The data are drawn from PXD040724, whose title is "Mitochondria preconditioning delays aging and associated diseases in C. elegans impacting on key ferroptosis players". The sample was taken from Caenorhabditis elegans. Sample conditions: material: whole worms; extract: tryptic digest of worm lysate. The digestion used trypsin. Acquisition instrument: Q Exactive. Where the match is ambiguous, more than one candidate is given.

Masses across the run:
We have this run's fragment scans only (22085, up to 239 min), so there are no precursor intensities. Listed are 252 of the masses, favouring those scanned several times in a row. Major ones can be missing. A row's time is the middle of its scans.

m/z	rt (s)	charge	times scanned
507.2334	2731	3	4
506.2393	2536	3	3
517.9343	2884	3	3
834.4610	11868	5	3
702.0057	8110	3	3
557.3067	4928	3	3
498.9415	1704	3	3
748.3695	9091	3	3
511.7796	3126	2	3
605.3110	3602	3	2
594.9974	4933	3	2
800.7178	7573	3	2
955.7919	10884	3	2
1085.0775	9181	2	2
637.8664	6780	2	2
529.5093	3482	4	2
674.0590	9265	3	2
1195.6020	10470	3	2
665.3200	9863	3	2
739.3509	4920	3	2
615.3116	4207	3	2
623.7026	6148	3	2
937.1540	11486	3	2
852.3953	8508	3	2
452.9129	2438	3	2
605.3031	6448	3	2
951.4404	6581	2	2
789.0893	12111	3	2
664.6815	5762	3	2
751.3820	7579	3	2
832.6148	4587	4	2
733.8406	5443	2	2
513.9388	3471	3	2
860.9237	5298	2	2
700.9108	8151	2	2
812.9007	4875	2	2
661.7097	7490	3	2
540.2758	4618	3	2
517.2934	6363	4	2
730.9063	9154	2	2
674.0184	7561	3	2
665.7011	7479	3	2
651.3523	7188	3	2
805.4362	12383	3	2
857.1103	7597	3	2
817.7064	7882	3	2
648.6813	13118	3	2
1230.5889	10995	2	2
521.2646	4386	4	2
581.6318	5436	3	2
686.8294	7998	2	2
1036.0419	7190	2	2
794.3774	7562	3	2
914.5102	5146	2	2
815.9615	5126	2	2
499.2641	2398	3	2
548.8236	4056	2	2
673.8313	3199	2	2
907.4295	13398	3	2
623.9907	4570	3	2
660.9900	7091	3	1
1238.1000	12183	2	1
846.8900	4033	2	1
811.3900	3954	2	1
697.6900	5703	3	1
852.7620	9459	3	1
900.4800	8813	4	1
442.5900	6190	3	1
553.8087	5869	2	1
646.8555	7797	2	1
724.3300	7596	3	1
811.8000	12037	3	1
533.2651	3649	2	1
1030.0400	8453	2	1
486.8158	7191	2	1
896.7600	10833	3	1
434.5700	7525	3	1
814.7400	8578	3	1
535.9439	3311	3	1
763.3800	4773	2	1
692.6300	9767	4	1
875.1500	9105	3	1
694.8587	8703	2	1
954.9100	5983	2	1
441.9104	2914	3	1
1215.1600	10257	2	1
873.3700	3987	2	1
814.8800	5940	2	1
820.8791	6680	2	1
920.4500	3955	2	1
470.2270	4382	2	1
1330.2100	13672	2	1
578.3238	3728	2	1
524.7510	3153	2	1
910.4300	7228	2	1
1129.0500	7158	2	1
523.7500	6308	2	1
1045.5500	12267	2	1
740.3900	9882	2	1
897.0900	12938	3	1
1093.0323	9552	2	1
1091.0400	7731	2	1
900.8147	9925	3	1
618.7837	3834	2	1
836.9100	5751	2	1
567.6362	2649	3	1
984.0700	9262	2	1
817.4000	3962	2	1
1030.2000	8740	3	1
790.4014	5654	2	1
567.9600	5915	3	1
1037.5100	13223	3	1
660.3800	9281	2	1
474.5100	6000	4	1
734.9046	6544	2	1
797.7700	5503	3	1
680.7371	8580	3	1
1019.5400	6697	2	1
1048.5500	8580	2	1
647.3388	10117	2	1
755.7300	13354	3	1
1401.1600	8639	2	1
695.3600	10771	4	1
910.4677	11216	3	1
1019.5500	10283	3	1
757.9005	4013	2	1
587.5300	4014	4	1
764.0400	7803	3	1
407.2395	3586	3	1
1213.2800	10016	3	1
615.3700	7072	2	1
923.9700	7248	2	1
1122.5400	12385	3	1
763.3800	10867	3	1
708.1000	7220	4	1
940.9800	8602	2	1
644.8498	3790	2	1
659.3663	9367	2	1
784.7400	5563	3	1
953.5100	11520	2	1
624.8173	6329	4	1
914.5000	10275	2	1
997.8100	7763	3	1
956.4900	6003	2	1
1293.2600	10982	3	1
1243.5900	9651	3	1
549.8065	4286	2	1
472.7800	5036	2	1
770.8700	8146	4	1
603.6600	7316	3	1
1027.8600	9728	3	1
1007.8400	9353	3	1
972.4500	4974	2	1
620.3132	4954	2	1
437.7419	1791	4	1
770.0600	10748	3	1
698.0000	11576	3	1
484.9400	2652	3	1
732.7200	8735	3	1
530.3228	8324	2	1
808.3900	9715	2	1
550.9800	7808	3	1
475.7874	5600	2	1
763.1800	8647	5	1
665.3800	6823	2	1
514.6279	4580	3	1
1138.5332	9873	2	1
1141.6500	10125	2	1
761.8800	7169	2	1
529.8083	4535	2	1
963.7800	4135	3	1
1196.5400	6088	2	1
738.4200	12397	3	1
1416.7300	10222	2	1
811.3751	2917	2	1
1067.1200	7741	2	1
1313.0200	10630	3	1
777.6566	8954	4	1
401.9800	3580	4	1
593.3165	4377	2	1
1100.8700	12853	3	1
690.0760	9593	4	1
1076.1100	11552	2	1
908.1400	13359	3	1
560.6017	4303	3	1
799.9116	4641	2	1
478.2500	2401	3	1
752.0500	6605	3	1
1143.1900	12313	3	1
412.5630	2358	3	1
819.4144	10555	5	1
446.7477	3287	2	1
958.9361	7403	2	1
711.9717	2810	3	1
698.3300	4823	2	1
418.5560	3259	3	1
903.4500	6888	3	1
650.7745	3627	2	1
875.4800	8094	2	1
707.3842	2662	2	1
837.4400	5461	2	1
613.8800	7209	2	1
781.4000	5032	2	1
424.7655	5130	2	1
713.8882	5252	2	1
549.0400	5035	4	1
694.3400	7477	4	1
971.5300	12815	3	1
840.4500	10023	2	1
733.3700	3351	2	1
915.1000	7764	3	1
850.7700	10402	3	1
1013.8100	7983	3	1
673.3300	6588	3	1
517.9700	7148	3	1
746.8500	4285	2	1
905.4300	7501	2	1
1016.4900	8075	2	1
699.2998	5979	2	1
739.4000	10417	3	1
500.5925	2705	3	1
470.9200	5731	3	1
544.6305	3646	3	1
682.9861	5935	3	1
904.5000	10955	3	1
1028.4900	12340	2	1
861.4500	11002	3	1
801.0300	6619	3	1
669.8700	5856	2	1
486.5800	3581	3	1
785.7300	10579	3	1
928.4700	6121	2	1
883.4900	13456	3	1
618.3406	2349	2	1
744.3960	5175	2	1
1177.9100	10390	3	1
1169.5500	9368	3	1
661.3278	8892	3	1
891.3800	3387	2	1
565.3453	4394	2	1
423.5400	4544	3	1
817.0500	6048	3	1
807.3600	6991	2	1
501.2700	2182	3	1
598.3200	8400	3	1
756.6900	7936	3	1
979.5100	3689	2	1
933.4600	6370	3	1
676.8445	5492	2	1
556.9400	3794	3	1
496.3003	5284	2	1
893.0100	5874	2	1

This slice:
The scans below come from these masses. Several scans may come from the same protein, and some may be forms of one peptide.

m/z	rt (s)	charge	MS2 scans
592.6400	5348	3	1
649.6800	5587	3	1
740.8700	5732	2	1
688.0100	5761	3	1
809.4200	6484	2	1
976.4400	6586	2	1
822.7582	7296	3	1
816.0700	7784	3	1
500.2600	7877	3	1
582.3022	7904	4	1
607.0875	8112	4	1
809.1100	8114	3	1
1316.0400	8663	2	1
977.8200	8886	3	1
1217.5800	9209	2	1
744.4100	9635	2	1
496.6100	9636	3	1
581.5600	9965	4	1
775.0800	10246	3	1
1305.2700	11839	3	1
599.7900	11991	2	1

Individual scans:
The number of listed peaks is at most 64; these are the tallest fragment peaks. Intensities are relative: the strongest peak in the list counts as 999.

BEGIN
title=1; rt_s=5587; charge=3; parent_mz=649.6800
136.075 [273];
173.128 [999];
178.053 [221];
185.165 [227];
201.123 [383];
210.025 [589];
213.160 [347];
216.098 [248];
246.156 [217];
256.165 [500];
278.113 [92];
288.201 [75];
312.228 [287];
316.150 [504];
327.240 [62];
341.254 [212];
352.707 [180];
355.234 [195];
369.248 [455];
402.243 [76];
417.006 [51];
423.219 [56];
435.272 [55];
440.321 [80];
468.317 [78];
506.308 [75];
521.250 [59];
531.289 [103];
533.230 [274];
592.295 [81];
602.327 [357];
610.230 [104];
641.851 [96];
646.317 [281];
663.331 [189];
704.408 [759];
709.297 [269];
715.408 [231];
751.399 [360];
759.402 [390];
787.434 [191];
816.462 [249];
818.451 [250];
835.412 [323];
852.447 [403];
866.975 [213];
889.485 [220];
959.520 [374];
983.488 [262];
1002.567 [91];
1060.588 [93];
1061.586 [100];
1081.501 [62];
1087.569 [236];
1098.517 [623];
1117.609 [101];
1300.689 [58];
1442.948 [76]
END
Peak identities:
| m/z | ion |
|---|---|
| 288.20 | y2 +IR |
| 435.27 | y3 +F |
| 506.31 | y4 +A |
| 704.41 | y6 +PT |
| 352.71 | y6²⁺ |
| 818.45 | y7 +N |
| 889.49 | y8 +A |
| 1002.57 | y9 +I |
| 1117.61 | y10 +D |
| 787.43 | y15²⁺ |
| 216.10 | b2 +NT |
Best hit: NTGTSLAGKDIANPTAFIR 99%
From: Isocitrate dehydrogenase [NAD] subunit, mitochondrial (idhg-2, Q95YD8)
Likely interfering peptide: LVQSLLIGDDAR/2 at m/z 650.37, with b2 213.16, y2 246.16, y5 533.23, y6 646.32, y7 759.40, y9 959.52, y10 1087.57

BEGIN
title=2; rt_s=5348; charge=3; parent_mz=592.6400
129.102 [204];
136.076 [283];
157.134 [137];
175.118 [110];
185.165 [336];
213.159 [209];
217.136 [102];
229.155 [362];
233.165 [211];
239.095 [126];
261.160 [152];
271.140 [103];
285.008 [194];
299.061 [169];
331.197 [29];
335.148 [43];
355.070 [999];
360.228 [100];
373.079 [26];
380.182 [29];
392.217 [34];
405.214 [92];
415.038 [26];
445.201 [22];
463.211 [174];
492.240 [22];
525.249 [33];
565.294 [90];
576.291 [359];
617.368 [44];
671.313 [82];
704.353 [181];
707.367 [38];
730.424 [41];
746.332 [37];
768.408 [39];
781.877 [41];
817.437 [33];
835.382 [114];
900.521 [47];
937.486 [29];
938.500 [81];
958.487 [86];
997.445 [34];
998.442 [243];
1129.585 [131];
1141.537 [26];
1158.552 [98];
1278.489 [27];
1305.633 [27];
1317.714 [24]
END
Peak identities:
| m/z | ion |
|---|---|
| 175.12 | y1 +R |
| 335.15 | y2 +C(+57.02) |
| 463.21 | y3 +Q |
| 576.29 | y4 +L |
| 704.35 | y5 +Q |
| 817.44 | y6 +L |
| 1158.55 | y9 +PED |
| 1305.63 | y10 +F |
| 781.88 | y12²⁺ +EK |
| 213.16 | b2 +LV |
| 617.37 | b5 +EKF |
| 958.49 | b8 +PED |
| 445.20 | y3-H2O |
| 1141.54 | y9-NH3 |
| 185.17 | a2 |
| 405.21 | int. EKF |
Best hit: LVEKFPEDLQLQC(+57.02)R with an M+1 precursor 99%
From: Signal recognition particle subunit SRP72 (srpa-72, P91240)

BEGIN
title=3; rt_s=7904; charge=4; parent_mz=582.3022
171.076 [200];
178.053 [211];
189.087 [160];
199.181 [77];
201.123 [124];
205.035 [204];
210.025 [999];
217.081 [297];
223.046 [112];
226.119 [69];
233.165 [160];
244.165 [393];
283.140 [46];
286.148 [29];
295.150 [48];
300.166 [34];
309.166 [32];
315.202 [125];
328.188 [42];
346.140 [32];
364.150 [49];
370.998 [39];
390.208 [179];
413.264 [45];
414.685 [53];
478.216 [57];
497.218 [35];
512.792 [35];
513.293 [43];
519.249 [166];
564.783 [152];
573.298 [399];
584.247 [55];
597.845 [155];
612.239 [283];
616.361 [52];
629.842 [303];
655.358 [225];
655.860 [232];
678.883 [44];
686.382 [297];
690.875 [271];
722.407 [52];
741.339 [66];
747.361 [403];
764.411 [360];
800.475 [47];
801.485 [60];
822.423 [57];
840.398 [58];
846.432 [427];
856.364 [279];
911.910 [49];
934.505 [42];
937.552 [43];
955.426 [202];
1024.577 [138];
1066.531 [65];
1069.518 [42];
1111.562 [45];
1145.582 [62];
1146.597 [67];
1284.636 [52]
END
Peak identities:
| m/z | ion |
|---|---|
| 390.21 | y3 +SQR |
| 519.25 | y4 +E |
| 747.36 | y6 +DL |
| 846.43 | y7 +V |
| 1145.58 | y10 +GNK |
| 573.30 | y10²⁺ |
| 629.84 | y11²⁺ +L |
| 686.38 | y12²⁺ +L |
| 612.24 | b5 |
| 856.36 | b7 +PF |
| 955.43 | b8 +V |
| 478.22 | b8²⁺ |
| 286.15 | y2-NH3 |
| 564.78 | y10-NH3²⁺ |
| 346.14 | b6-H2O²⁺ |
| 584.25 | a5 |
| 300.17 | int. GNK |
| 328.19 | int. VDL |
| 741.34 | int. PDHFPF |
Best hit: DPDHFPFVLLGNKVDLESQR 90%
From: Ras-related protein Rab-7a (rab-7, Q23146)
Likely interfering peptide: TDFADGISHALTSIAPK/3 at m/z 581.97, with b2 217.08, y2 244.17, y3 315.20, b3 364.15, y6 616.36, y10 1024.58

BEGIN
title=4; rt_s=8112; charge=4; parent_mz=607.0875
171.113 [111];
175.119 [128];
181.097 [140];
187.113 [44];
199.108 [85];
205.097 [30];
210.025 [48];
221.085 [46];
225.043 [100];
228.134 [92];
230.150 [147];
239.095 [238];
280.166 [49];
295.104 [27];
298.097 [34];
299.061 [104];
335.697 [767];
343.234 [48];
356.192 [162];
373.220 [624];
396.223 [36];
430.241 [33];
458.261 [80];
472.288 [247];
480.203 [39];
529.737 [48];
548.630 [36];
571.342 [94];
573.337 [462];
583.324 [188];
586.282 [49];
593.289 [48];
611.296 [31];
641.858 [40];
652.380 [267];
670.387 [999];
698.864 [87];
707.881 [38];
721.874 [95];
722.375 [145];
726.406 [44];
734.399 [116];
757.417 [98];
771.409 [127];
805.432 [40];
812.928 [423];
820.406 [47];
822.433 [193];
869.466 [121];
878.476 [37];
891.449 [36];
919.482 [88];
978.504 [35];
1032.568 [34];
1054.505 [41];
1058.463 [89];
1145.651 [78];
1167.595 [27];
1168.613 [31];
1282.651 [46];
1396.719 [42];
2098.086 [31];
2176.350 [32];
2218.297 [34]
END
Peak identities:
| m/z | ion |
|---|---|
| 175.12 | y1 +R |
| 373.22 | y3 +PT |
| 187.11 | y3²⁺ |
| 472.29 | y4 +V |
| 573.34 | y5 +T |
| 670.39 | y6 +P |
| 335.70 | y6²⁺ |
| 230.15 | b2 +TK |
| 343.23 | b3 +L |
| 458.26 | b4 +D |
| 571.34 | b5 +L |
| 734.40 | b6 +Y |
| 805.43 | b7 +A |
| 919.48 | b8 +N |
| 1032.57 | b9 +I |
| 1145.65 | b10 +L |
| 641.86 | b11²⁺ +H |
| 721.87 | b12²⁺ +C(+57.02) |
| 771.41 | b13²⁺ +V |
| 878.48 | b15²⁺ +TI |
| 356.19 | y3-NH3 |
| 228.13 | y4-NH3²⁺ |
| 652.38 | y6-H2O |
| 812.93 | b14-H2O²⁺ |
| 869.47 | b15-H2O²⁺ |
| 171.11 | int. PT-CO |
| 181.10 | int. PT-H2O |
| 199.11 | int. PT |
| 298.10 | int. HC(+57.02) |
| 722.38 | b12²⁺ 13C |
Best hit: TKLDLYANILHC(+57.02)VTIPTVPTR 99%
From: Isocitrate dehydrogenase [NAD] subunit, mitochondrial (idhg-2, Q95YD8)

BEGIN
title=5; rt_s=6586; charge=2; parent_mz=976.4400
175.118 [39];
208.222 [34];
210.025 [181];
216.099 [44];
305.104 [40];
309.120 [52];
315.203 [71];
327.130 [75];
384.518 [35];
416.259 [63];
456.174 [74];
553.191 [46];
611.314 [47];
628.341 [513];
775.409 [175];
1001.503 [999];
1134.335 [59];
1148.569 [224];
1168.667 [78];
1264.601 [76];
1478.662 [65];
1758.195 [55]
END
Peak identities:
| m/z | ion |
|---|---|
| 175.12 | y1 +R |
| 416.26 | y3 +QI |
| 628.34 | y5 +PD |
| 775.41 | y6 +F |
| 1001.50 | y8 +PE |
| 1148.57 | y9 +F |
| 611.31 | y5-NH3 |
| 327.13 | b3-H2O |
| 456.17 | b4-H2O |
| 216.10 | int. SQ |
Best hit: ESQETNDFPEFPDQIR 90%
From: Ras-related protein Rab-7a (rab-7, Q23146)

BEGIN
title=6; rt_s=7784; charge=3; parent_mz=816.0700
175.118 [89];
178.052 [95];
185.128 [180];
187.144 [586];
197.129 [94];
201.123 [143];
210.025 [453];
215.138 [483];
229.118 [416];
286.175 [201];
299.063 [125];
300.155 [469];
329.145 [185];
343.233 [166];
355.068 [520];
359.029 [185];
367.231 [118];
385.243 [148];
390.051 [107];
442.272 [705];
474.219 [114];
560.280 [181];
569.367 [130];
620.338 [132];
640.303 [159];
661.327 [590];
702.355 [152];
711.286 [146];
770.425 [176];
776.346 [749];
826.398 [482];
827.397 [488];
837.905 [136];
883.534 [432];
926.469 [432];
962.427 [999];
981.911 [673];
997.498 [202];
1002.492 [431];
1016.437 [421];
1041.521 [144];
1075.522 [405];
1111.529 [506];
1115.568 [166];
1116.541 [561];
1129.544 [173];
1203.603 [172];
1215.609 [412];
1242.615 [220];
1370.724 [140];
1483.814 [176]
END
Peak identities:
| m/z | ion |
|---|---|
| 175.12 | y1 +R |
| 560.28 | y5 |
| 661.33 | y6 +T |
| 776.35 | y7 +D |
| 962.43 | y8 +W |
| 1075.52 | y9 +I |
| 1002.49 | y17²⁺ |
| 329.15 | b3 +DVN |
| 1129.54 | b10 |
| 1242.62 | b11 +L |
| 1111.53 | b10-H2O |
Best hit: DVNIDDRTVTLQIWDTAGQER with an M+1 precursor 98%
From: Ras-related protein Rab-7a (rab-7, Q23146)

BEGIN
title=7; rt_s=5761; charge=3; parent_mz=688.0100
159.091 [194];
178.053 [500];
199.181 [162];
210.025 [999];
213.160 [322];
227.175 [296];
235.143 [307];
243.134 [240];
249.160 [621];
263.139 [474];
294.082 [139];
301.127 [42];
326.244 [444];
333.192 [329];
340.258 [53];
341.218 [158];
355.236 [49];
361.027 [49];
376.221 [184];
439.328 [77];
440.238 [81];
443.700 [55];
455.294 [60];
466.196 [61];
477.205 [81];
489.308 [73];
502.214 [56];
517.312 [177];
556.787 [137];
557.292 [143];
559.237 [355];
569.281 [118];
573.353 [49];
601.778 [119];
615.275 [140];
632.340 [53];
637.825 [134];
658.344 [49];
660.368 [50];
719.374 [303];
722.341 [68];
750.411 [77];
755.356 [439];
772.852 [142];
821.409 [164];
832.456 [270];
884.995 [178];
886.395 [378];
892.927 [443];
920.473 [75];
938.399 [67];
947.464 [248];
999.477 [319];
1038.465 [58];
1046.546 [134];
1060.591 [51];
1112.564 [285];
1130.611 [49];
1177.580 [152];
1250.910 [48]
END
Peak identities:
| m/z | ion |
|---|---|
| 333.19 | y2 +WK |
| 517.31 | y4 +AL |
| 632.34 | y5 +D |
| 719.37 | y6 +S |
| 832.46 | y7 +I |
| 1130.61 | y10 +ANI |
| 892.93 | y15²⁺ |
| 466.20 | b7²⁺ |
| 615.28 | b10²⁺ +ANI |
| 772.85 | b13²⁺ +ISD |
| 557.29 | y10-NH3²⁺ |
| 249.16 | a2 |
| 341.22 | int. NII |
| 159.09 | immonium W |
Best hit: YLGC(+57.02)HYHANIISDALWK with an M+1 precursor 90%
From: Isocitrate dehydrogenase [NAD] subunit, mitochondrial (idhg-2, Q95YD8)

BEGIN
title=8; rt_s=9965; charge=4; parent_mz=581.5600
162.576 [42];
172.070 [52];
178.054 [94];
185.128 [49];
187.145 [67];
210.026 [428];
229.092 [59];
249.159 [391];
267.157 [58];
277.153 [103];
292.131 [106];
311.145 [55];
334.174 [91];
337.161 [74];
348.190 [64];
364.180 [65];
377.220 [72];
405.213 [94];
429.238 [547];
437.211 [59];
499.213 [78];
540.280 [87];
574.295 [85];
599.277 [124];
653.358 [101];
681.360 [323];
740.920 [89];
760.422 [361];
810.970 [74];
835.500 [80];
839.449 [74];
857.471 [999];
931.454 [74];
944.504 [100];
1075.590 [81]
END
Peak identities:
| m/z | ion |
|---|---|
| 760.42 | y7 |
| 857.47 | y8 +P |
| 429.24 | y8²⁺ |
| 944.50 | y9 +S |
| 277.15 | b2 +YL |
| 334.17 | b3 +G |
| 405.21 | b4 +A |
| 681.36 | b6 +YL |
| 839.45 | y8-H2O |
| 249.16 | a2 |
| 377.22 | a4 |
| 172.07 | int. GN |
| 185.13 | int. LA |
| 229.09 | int. GGN |
| 292.13 | int. GAY |
| 348.19 | int. AYL |
| 499.21 | int. PSAQD |
Best hit: YLGAYLLATLGGNASPSAQDVLK with an M+1 precursor 90%
From: Large ribosomal subunit protein P2 (rplp-2.1, O01504)

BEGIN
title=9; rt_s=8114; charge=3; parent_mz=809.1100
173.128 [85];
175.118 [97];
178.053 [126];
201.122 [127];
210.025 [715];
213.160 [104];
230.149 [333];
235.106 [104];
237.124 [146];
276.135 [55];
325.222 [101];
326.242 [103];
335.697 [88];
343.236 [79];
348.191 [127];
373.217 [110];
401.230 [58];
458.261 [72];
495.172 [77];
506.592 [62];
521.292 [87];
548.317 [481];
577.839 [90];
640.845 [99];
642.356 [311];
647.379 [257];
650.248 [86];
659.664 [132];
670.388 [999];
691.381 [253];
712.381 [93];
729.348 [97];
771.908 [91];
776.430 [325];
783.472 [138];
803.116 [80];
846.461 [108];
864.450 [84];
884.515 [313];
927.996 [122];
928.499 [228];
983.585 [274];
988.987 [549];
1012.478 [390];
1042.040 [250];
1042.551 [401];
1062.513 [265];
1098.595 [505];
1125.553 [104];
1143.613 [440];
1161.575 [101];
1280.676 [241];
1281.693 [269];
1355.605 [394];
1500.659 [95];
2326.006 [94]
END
The same neutral mass as scan 4, at another charge and at about the same time. The peaks in common include scan 4's b2, b3, b4, y1, y3, y6 and y6²⁺.
Peak identities:
| m/z | ion |
|---|---|
| 175.12 | y1 +R |
| 373.22 | y3 +PT |
| 670.39 | y6 +PTV |
| 335.70 | y6²⁺ |
| 783.47 | y7 +I |
| 884.52 | y8 +T |
| 983.59 | y9 +V |
| 1143.61 | y10 +C(+57.02) |
| 1280.68 | y11 +H |
| 640.85 | y11²⁺ |
| 846.46 | y15²⁺ |
| 928.00 | y16²⁺ +Y |
| 1042.04 | y18²⁺ +DL |
| 1098.60 | y19²⁺ +L |
| 230.15 | b2 +TK |
| 343.24 | b3 +L |
| 458.26 | b4 +D |
| 325.22 | b3-H2O |
| 803.12 | precursor-H2O³⁺ |
| 348.19 | int. LYA |
| 928.50 | y16²⁺ 13C |
Best hit: TKLDLYANILHC(+57.02)VTIPTVPTR 99%
From: Isocitrate dehydrogenase [NAD] subunit, mitochondrial (idhg-2, Q95YD8)

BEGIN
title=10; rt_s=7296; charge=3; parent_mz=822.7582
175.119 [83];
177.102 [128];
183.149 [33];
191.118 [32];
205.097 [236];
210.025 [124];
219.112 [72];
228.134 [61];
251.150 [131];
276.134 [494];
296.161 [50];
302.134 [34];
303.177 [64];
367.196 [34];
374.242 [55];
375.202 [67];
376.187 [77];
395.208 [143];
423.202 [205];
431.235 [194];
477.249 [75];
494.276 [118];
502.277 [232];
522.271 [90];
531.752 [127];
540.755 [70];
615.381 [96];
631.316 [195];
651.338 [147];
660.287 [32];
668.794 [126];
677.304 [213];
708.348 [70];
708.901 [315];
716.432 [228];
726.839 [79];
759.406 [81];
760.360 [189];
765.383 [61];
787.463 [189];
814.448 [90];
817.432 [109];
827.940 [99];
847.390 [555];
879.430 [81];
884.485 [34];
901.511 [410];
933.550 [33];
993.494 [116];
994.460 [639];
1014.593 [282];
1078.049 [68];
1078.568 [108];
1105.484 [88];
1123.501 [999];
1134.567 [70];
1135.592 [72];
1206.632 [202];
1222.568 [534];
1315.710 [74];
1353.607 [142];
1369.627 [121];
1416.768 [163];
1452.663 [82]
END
Peak identities:
| m/z | ion |
|---|---|
| 374.24 | y3 +NIK |
| 615.38 | y5 +LQ |
| 716.43 | y6 +T |
| 787.46 | y7 +A |
| 901.51 | y8 +N |
| 1014.59 | y9 +I |
| 1315.71 | y12 +SDV |
| 251.15 | b2 +IH |
| 651.34 | b6 |
| 765.38 | b8 +GG |
| 879.43 | b9 +N |
| 540.76 | b11²⁺ +NS |
| 1353.61 | b14 +ASD |
| 677.30 | b14²⁺ |
| 1452.66 | b15 +V |
| 726.84 | b15²⁺ |
| 884.49 | y8-NH3 |
| 531.75 | b11-H2O²⁺ |
| 668.79 | b14-NH3²⁺ |
| 228.13 | int. IGG |
| 302.13 | int. SDV |
Best hit: IHTADIGGNNSASDVINATLQNIK 99%
From: Isocitrate dehydrogenase [NAD] subunit, mitochondrial (idhg-2, Q95YD8)
Likely interfering peptide: GFAFVEFSEEAGAQR/2 at m/z 822.89, with y1 175.12, b2 205.10, b3 276.13, y2 303.18, b4 423.20, y4 431.24, b5 522.27, y6 631.32, y7 760.36, y8 847.39, y9 994.46, y10 1123.50, y11 1222.57, y12 1369.63

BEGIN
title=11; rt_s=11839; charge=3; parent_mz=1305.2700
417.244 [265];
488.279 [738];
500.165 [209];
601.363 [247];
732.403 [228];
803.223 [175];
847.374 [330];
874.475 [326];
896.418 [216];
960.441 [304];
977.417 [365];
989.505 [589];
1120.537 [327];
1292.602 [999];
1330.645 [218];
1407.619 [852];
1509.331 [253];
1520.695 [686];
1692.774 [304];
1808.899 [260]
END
Peak identities:
| m/z | ion |
|---|---|
| 417.24 | y3 +IER |
| 488.28 | y4 +A |
| 601.36 | y5 +L |
| 732.40 | y6 +M |
| 874.48 | y8 +AA |
| 989.51 | y9 +D |
| 1120.54 | y10 +M |
| 1292.60 | y12 +GD |
| 1407.62 | y13 +D |
| 1520.70 | y14 +L |
| 977.42 | b8 |
| 1692.77 | b14 |
| 896.42 | b15²⁺ +V |
| 960.44 | b16²⁺ +Q |
| 1330.65 | b24-H2O²⁺ |
Best hit: NIFSFC(+57.02)HAPVNFEEVQVSSSLLDGDMDAAMLAIER with an M+1 precursor 65%; or NIFSFC(+57.02)HAPVN(+0.98)FEEVQVSSSLLDGDMDAAMLAIER 15%; or something else 20%
A deamidated peptide is hard to tell from a heavier isotope of the unmodified one.
From: Isocitrate dehydrogenase [NAD] subunit, mitochondrial (idhg-2, Q95YD8)

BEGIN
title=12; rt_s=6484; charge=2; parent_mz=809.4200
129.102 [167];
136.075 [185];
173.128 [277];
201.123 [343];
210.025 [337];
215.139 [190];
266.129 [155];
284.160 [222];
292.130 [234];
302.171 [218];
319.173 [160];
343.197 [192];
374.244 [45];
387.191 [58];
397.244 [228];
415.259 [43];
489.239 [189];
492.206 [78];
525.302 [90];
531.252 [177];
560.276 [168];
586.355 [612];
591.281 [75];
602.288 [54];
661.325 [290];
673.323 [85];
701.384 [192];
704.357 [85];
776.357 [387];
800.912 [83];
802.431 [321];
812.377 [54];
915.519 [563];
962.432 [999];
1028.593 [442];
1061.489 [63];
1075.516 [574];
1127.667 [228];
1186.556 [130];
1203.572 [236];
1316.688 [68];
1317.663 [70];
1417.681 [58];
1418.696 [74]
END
Peak identities:
| m/z | ion |
|---|---|
| 489.24 | y4 |
| 560.28 | y5 +A |
| 661.33 | y6 +T |
| 776.36 | y7 +D |
| 962.43 | y8 +W |
| 1075.52 | y9 +I |
| 1203.57 | y10 +Q |
| 602.29 | y10²⁺ |
| 201.12 | b2 +TV |
| 302.17 | b3 +T |
| 415.26 | b4 +L |
| 1186.56 | y10-NH3 |
| 284.16 | b3-H2O |
| 397.24 | b4-H2O |
| 525.30 | b5-H2O |
| 173.13 | a2 |
| 800.91 | precursor-NH3²⁺ |
| 215.14 | int. TL |
| 343.20 | int. TLQ |
Best hit: TVTLQIWDTAGQER 99%
From: Ras-related protein Rab-7a (rab-7, Q23146)
Likely interfering peptide: AYGAEVILTDPATAVK/2 at m/z 809.94, with b3 292.13, b5 492.21, y6 586.36, y7 701.38, b7 704.36, y8 802.43, y9 915.52, y10 1028.59, y11 1127.67

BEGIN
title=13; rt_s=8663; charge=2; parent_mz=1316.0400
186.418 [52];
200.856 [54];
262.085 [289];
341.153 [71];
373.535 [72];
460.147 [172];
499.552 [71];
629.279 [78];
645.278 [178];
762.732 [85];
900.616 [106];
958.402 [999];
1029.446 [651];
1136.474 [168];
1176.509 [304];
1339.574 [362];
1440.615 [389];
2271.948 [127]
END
Peak identities:
| m/z | ion |
|---|---|
| 645.28 | y4 |
| 958.40 | y7 +PTD |
| 1029.45 | y8 +A |
| 1176.51 | y9 +F |
| 1339.57 | y10 +Y |
| 1440.62 | y11 +T |
| 262.09 | b2 +TC(+57.02) |
| 460.15 | int. PSC(+57.02)D |
Best hit: TC(+57.02)VPSC(+57.02)DQGWTYFAPTDFC(+57.02)YR 90%
From: C-type lectin domain-containing protein (clec-50, Q9XUL7)

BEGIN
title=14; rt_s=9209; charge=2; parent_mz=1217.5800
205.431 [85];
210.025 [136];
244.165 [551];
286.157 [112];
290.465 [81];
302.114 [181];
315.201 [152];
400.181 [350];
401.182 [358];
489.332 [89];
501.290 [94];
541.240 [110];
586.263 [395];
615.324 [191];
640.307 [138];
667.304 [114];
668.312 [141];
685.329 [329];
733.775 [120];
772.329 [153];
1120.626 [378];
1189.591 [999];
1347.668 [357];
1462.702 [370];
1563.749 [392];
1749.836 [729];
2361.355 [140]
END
Peak identities:
| m/z | ion |
|---|---|
| 244.17 | y2 +PK |
| 315.20 | y3 +A |
| 501.29 | y4 +W |
| 615.32 | y5 +N |
| 1189.59 | y10 |
| 1347.67 | y12 +GT |
| 1462.70 | y13 +D |
| 1563.75 | y14 +T |
| 1749.84 | y15 +W |
| 400.18 | b4 |
| 586.26 | b5 +W |
| 685.33 | b6 +V |
| 668.31 | b6-NH3 |
| 286.16 | int. WV |
| 302.11 | int. DW |
| 401.18 | int. DWV |
Best hit: VGQDWVWTDGTPSNYINWAPK 99%
From: C-type lectin domain-containing protein (clec-50, Q9XUL7)

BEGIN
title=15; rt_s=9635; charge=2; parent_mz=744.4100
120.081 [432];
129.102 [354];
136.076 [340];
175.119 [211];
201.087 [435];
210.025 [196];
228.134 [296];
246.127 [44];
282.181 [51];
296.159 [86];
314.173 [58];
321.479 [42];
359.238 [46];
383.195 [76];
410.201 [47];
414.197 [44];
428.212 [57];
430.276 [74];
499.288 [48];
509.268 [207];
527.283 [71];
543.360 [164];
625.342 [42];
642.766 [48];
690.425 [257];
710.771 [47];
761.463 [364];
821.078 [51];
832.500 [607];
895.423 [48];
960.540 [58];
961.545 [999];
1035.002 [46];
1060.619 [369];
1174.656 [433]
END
Peak identities:
| m/z | ion |
|---|---|
| 175.12 | y1 +R |
| 359.24 | y3 +IA |
| 430.28 | y4 +A |
| 543.36 | y5 +L |
| 690.43 | y6 +F |
| 761.46 | y7 +A |
| 832.50 | y8 +A |
| 961.55 | y9 +E |
| 1060.62 | y10 +V |
| 1174.66 | y11 +N |
| 201.09 | b2 +EA |
| 314.17 | b3 +L |
| 428.21 | b4 +N |
| 527.28 | b5 +V |
| 296.16 | b3-H2O |
| 410.20 | b4-H2O |
| 509.27 | b5-H2O |
| 499.29 | a5 |
| 228.13 | int. LN |
| 414.20 | int. NVEA |
| 120.08 | immonium F |
Best hit: EALNVEAAFLAIAR 99%
From: Ras-related protein Rab-7a (rab-7, Q23146)

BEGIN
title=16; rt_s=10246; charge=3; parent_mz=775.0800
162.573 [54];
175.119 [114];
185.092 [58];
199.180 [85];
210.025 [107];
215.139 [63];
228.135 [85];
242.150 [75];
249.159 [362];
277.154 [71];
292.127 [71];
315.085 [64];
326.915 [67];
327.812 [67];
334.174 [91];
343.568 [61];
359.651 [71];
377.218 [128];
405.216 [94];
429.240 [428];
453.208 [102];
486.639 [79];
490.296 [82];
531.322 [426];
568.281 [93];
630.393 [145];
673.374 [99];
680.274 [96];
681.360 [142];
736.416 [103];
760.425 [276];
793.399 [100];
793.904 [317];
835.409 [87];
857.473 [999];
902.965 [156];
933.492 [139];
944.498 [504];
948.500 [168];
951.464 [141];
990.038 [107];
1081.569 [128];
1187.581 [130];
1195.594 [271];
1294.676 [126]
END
Peak identities:
| m/z | ion |
|---|---|
| 760.43 | y7 |
| 857.47 | y8 +P |
| 429.24 | y8²⁺ |
| 944.50 | y9 +S |
| 277.15 | b2 +YL |
| 334.17 | b3 +G |
| 405.22 | b4 +A |
| 568.28 | b5 +Y |
| 681.36 | b6 +L |
| 948.50 | b9-H2O |
| 249.16 | a2 |
| 377.22 | a4 |
| 185.09 | int. SP |
| 215.14 | int. TL |
| 228.14 | int. LGG |
| 242.15 | int. LGA |
| 292.13 | int. GAY |
Best hit: YLGAYLLATLGGNASPSAQDVLK with an M+1 precursor 90%
From: Large ribosomal subunit protein P2 (rplp-2.1, O01504)

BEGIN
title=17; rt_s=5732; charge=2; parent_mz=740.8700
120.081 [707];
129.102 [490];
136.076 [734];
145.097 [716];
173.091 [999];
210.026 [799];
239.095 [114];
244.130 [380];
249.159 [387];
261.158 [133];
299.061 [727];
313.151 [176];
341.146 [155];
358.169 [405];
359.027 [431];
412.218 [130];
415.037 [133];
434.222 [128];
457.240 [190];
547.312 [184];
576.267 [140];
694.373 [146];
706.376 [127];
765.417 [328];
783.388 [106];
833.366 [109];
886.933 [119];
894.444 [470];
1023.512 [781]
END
Peak identities: nothing assigned
Best hit: no confident match

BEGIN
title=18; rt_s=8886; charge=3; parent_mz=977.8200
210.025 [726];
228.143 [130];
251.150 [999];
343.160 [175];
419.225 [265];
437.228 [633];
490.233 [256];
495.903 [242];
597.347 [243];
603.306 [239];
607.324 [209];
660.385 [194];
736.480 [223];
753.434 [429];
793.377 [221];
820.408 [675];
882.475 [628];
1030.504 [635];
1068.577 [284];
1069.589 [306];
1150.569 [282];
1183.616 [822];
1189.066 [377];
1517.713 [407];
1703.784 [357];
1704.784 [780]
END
Peak identities: nothing assigned
Best hit: no reliable match

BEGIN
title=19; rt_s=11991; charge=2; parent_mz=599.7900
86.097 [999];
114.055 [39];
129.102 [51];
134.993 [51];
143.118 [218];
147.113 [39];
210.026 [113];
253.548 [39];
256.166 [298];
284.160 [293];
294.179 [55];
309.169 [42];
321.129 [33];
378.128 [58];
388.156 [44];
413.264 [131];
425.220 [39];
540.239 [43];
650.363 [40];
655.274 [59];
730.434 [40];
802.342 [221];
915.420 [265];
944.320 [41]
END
Peak identities:
| m/z | ion |
|---|---|
| 147.11 | y1 +K |
| 294.18 | y2 +F |
| 425.22 | y3 +M |
| 540.24 | y4 +D |
| 655.27 | y5 +D |
| 802.34 | y6 +F |
| 915.42 | y7 +I |
| 114.06 | b1 +(+42.01)-A |
| 284.16 | b3 +GI |
| 129.10 | y1-H2O |
| 256.17 | a3 |
| 378.13 | int. FDD |
| 86.10 | immonium L/I |
Best hit: (+42.01)-AGIIFDDMFK 90%
From: Probable DNA-directed RNA polymerases I, II, and III subunit RPABC3 (rpb-8, Q19826)

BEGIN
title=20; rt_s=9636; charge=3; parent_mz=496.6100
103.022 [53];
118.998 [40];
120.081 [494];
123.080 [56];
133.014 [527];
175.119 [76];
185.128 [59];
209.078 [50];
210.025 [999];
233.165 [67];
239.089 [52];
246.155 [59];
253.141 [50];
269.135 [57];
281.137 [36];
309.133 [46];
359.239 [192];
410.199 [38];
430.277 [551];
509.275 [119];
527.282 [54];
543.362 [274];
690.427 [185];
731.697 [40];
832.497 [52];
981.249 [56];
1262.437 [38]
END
The same neutral mass as scan 15, at another charge and at about the same time. The peaks in common include scan 15's b5, y1, y3, y4, y5, y6 and y8.
Peak identities:
| m/z | ion |
|---|---|
| 175.12 | y1 +R |
| 246.16 | y2 +A |
| 359.24 | y3 +I |
| 430.28 | y4 +A |
| 543.36 | y5 +L |
| 690.43 | y6 +F |
| 832.50 | y8 +AA |
| 527.28 | b5 |
| 410.20 | b4-H2O |
| 509.28 | b5-H2O |
| 185.13 | int. AL |
| 120.08 | immonium F |
Best hit: EALNVEAAFLAIAR 99%
From: Ras-related protein Rab-7a (rab-7, Q23146)

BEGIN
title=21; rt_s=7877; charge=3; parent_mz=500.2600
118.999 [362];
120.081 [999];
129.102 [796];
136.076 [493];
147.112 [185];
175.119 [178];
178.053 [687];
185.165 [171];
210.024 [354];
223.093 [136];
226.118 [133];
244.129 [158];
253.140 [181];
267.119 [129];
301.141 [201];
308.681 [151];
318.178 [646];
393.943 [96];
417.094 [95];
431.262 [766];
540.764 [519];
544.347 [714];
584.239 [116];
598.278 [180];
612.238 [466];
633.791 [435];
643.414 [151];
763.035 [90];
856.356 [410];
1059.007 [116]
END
Peak identities:
| m/z | ion |
|---|---|
| 147.11 | y1 +K |
| 318.18 | y3 +GN |
| 431.26 | y4 +L |
| 544.35 | y5 +L |
| 643.41 | y6 +V |
| 612.24 | b5 |
| 856.36 | b7 +PF |
| 129.10 | y1-H2O |
| 244.13 | y2-NH3 |
| 120.08 | immonium F |
Best hit: DPDHFPFVLLGNK 99%
From: Ras-related protein Rab-7a (rab-7, Q23146)

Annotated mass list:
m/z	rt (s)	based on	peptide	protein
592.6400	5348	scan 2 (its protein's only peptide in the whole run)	LVEKFPEDLQLQC(+57.02)R with an M+1 precursor	srpa-72 (rests on one peptide)
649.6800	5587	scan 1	NTGTSLAGKDIANPTAFIR	idhg-2
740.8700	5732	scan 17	no label	-
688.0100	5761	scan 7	YLGC(+57.02)HYHANIISDALWK with an M+1 precursor	idhg-2
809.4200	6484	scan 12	TVTLQIWDTAGQER	rab-7
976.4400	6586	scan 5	ESQETNDFPEFPDQIR	rab-7
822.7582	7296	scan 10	IHTADIGGNNSASDVINATLQNIK	idhg-2
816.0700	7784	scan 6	DVNIDDRTVTLQIWDTAGQER with an M+1 precursor	rab-7
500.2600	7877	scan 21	DPDHFPFVLLGNK	rab-7
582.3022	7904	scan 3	DPDHFPFVLLGNKVDLESQR	rab-7
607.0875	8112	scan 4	TKLDLYANILHC(+57.02)VTIPTVPTR	idhg-2
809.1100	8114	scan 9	TKLDLYANILHC(+57.02)VTIPTVPTR	idhg-2
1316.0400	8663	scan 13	TC(+57.02)VPSC(+57.02)DQGWTYFAPTDFC(+57.02)YR	clec-50
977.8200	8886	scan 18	no label	-
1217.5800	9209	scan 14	VGQDWVWTDGTPSNYINWAPK	clec-50
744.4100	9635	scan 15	EALNVEAAFLAIAR	rab-7
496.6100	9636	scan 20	EALNVEAAFLAIAR	rab-7
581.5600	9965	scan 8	YLGAYLLATLGGNASPSAQDVLK with an M+1 precursor	rplp-2.1
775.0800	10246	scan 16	YLGAYLLATLGGNASPSAQDVLK with an M+1 precursor	rplp-2.1
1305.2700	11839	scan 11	NIFSFC(+57.02)HAPVNFEEVQVSSSLLDGDMDAAMLAIER with an M+1 precursor (uncertain)	idhg-2
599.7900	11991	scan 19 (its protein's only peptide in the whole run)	(+42.01)-AGIIFDDMFK	rpb-8 (rests on one peptide)

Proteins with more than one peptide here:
- Scans 1, 4, 7, 9, 10 and 11: 5 peptides of Isocitrate dehydrogenase [NAD] subunit, mitochondrial (idhg-2, Q95YD8). These scans cover residues 56-90, 117-137, 292-310, 318-334 and 341-364 of its 373 residues.
- Scans 3, 5, 6, 12, 15, 20 and 21: 6 peptides of Ras-related protein Rab-7a (rab-7, Q23146). These scans cover residues 50-70, 115-134, 160-173 and 179-194 of its 209 residues.
- Scans 13 and 14: 2 peptides of C-type lectin domain-containing protein (clec-50, Q9XUL7). These scans cover residues 177-197 and 254-274 of its 321 residues.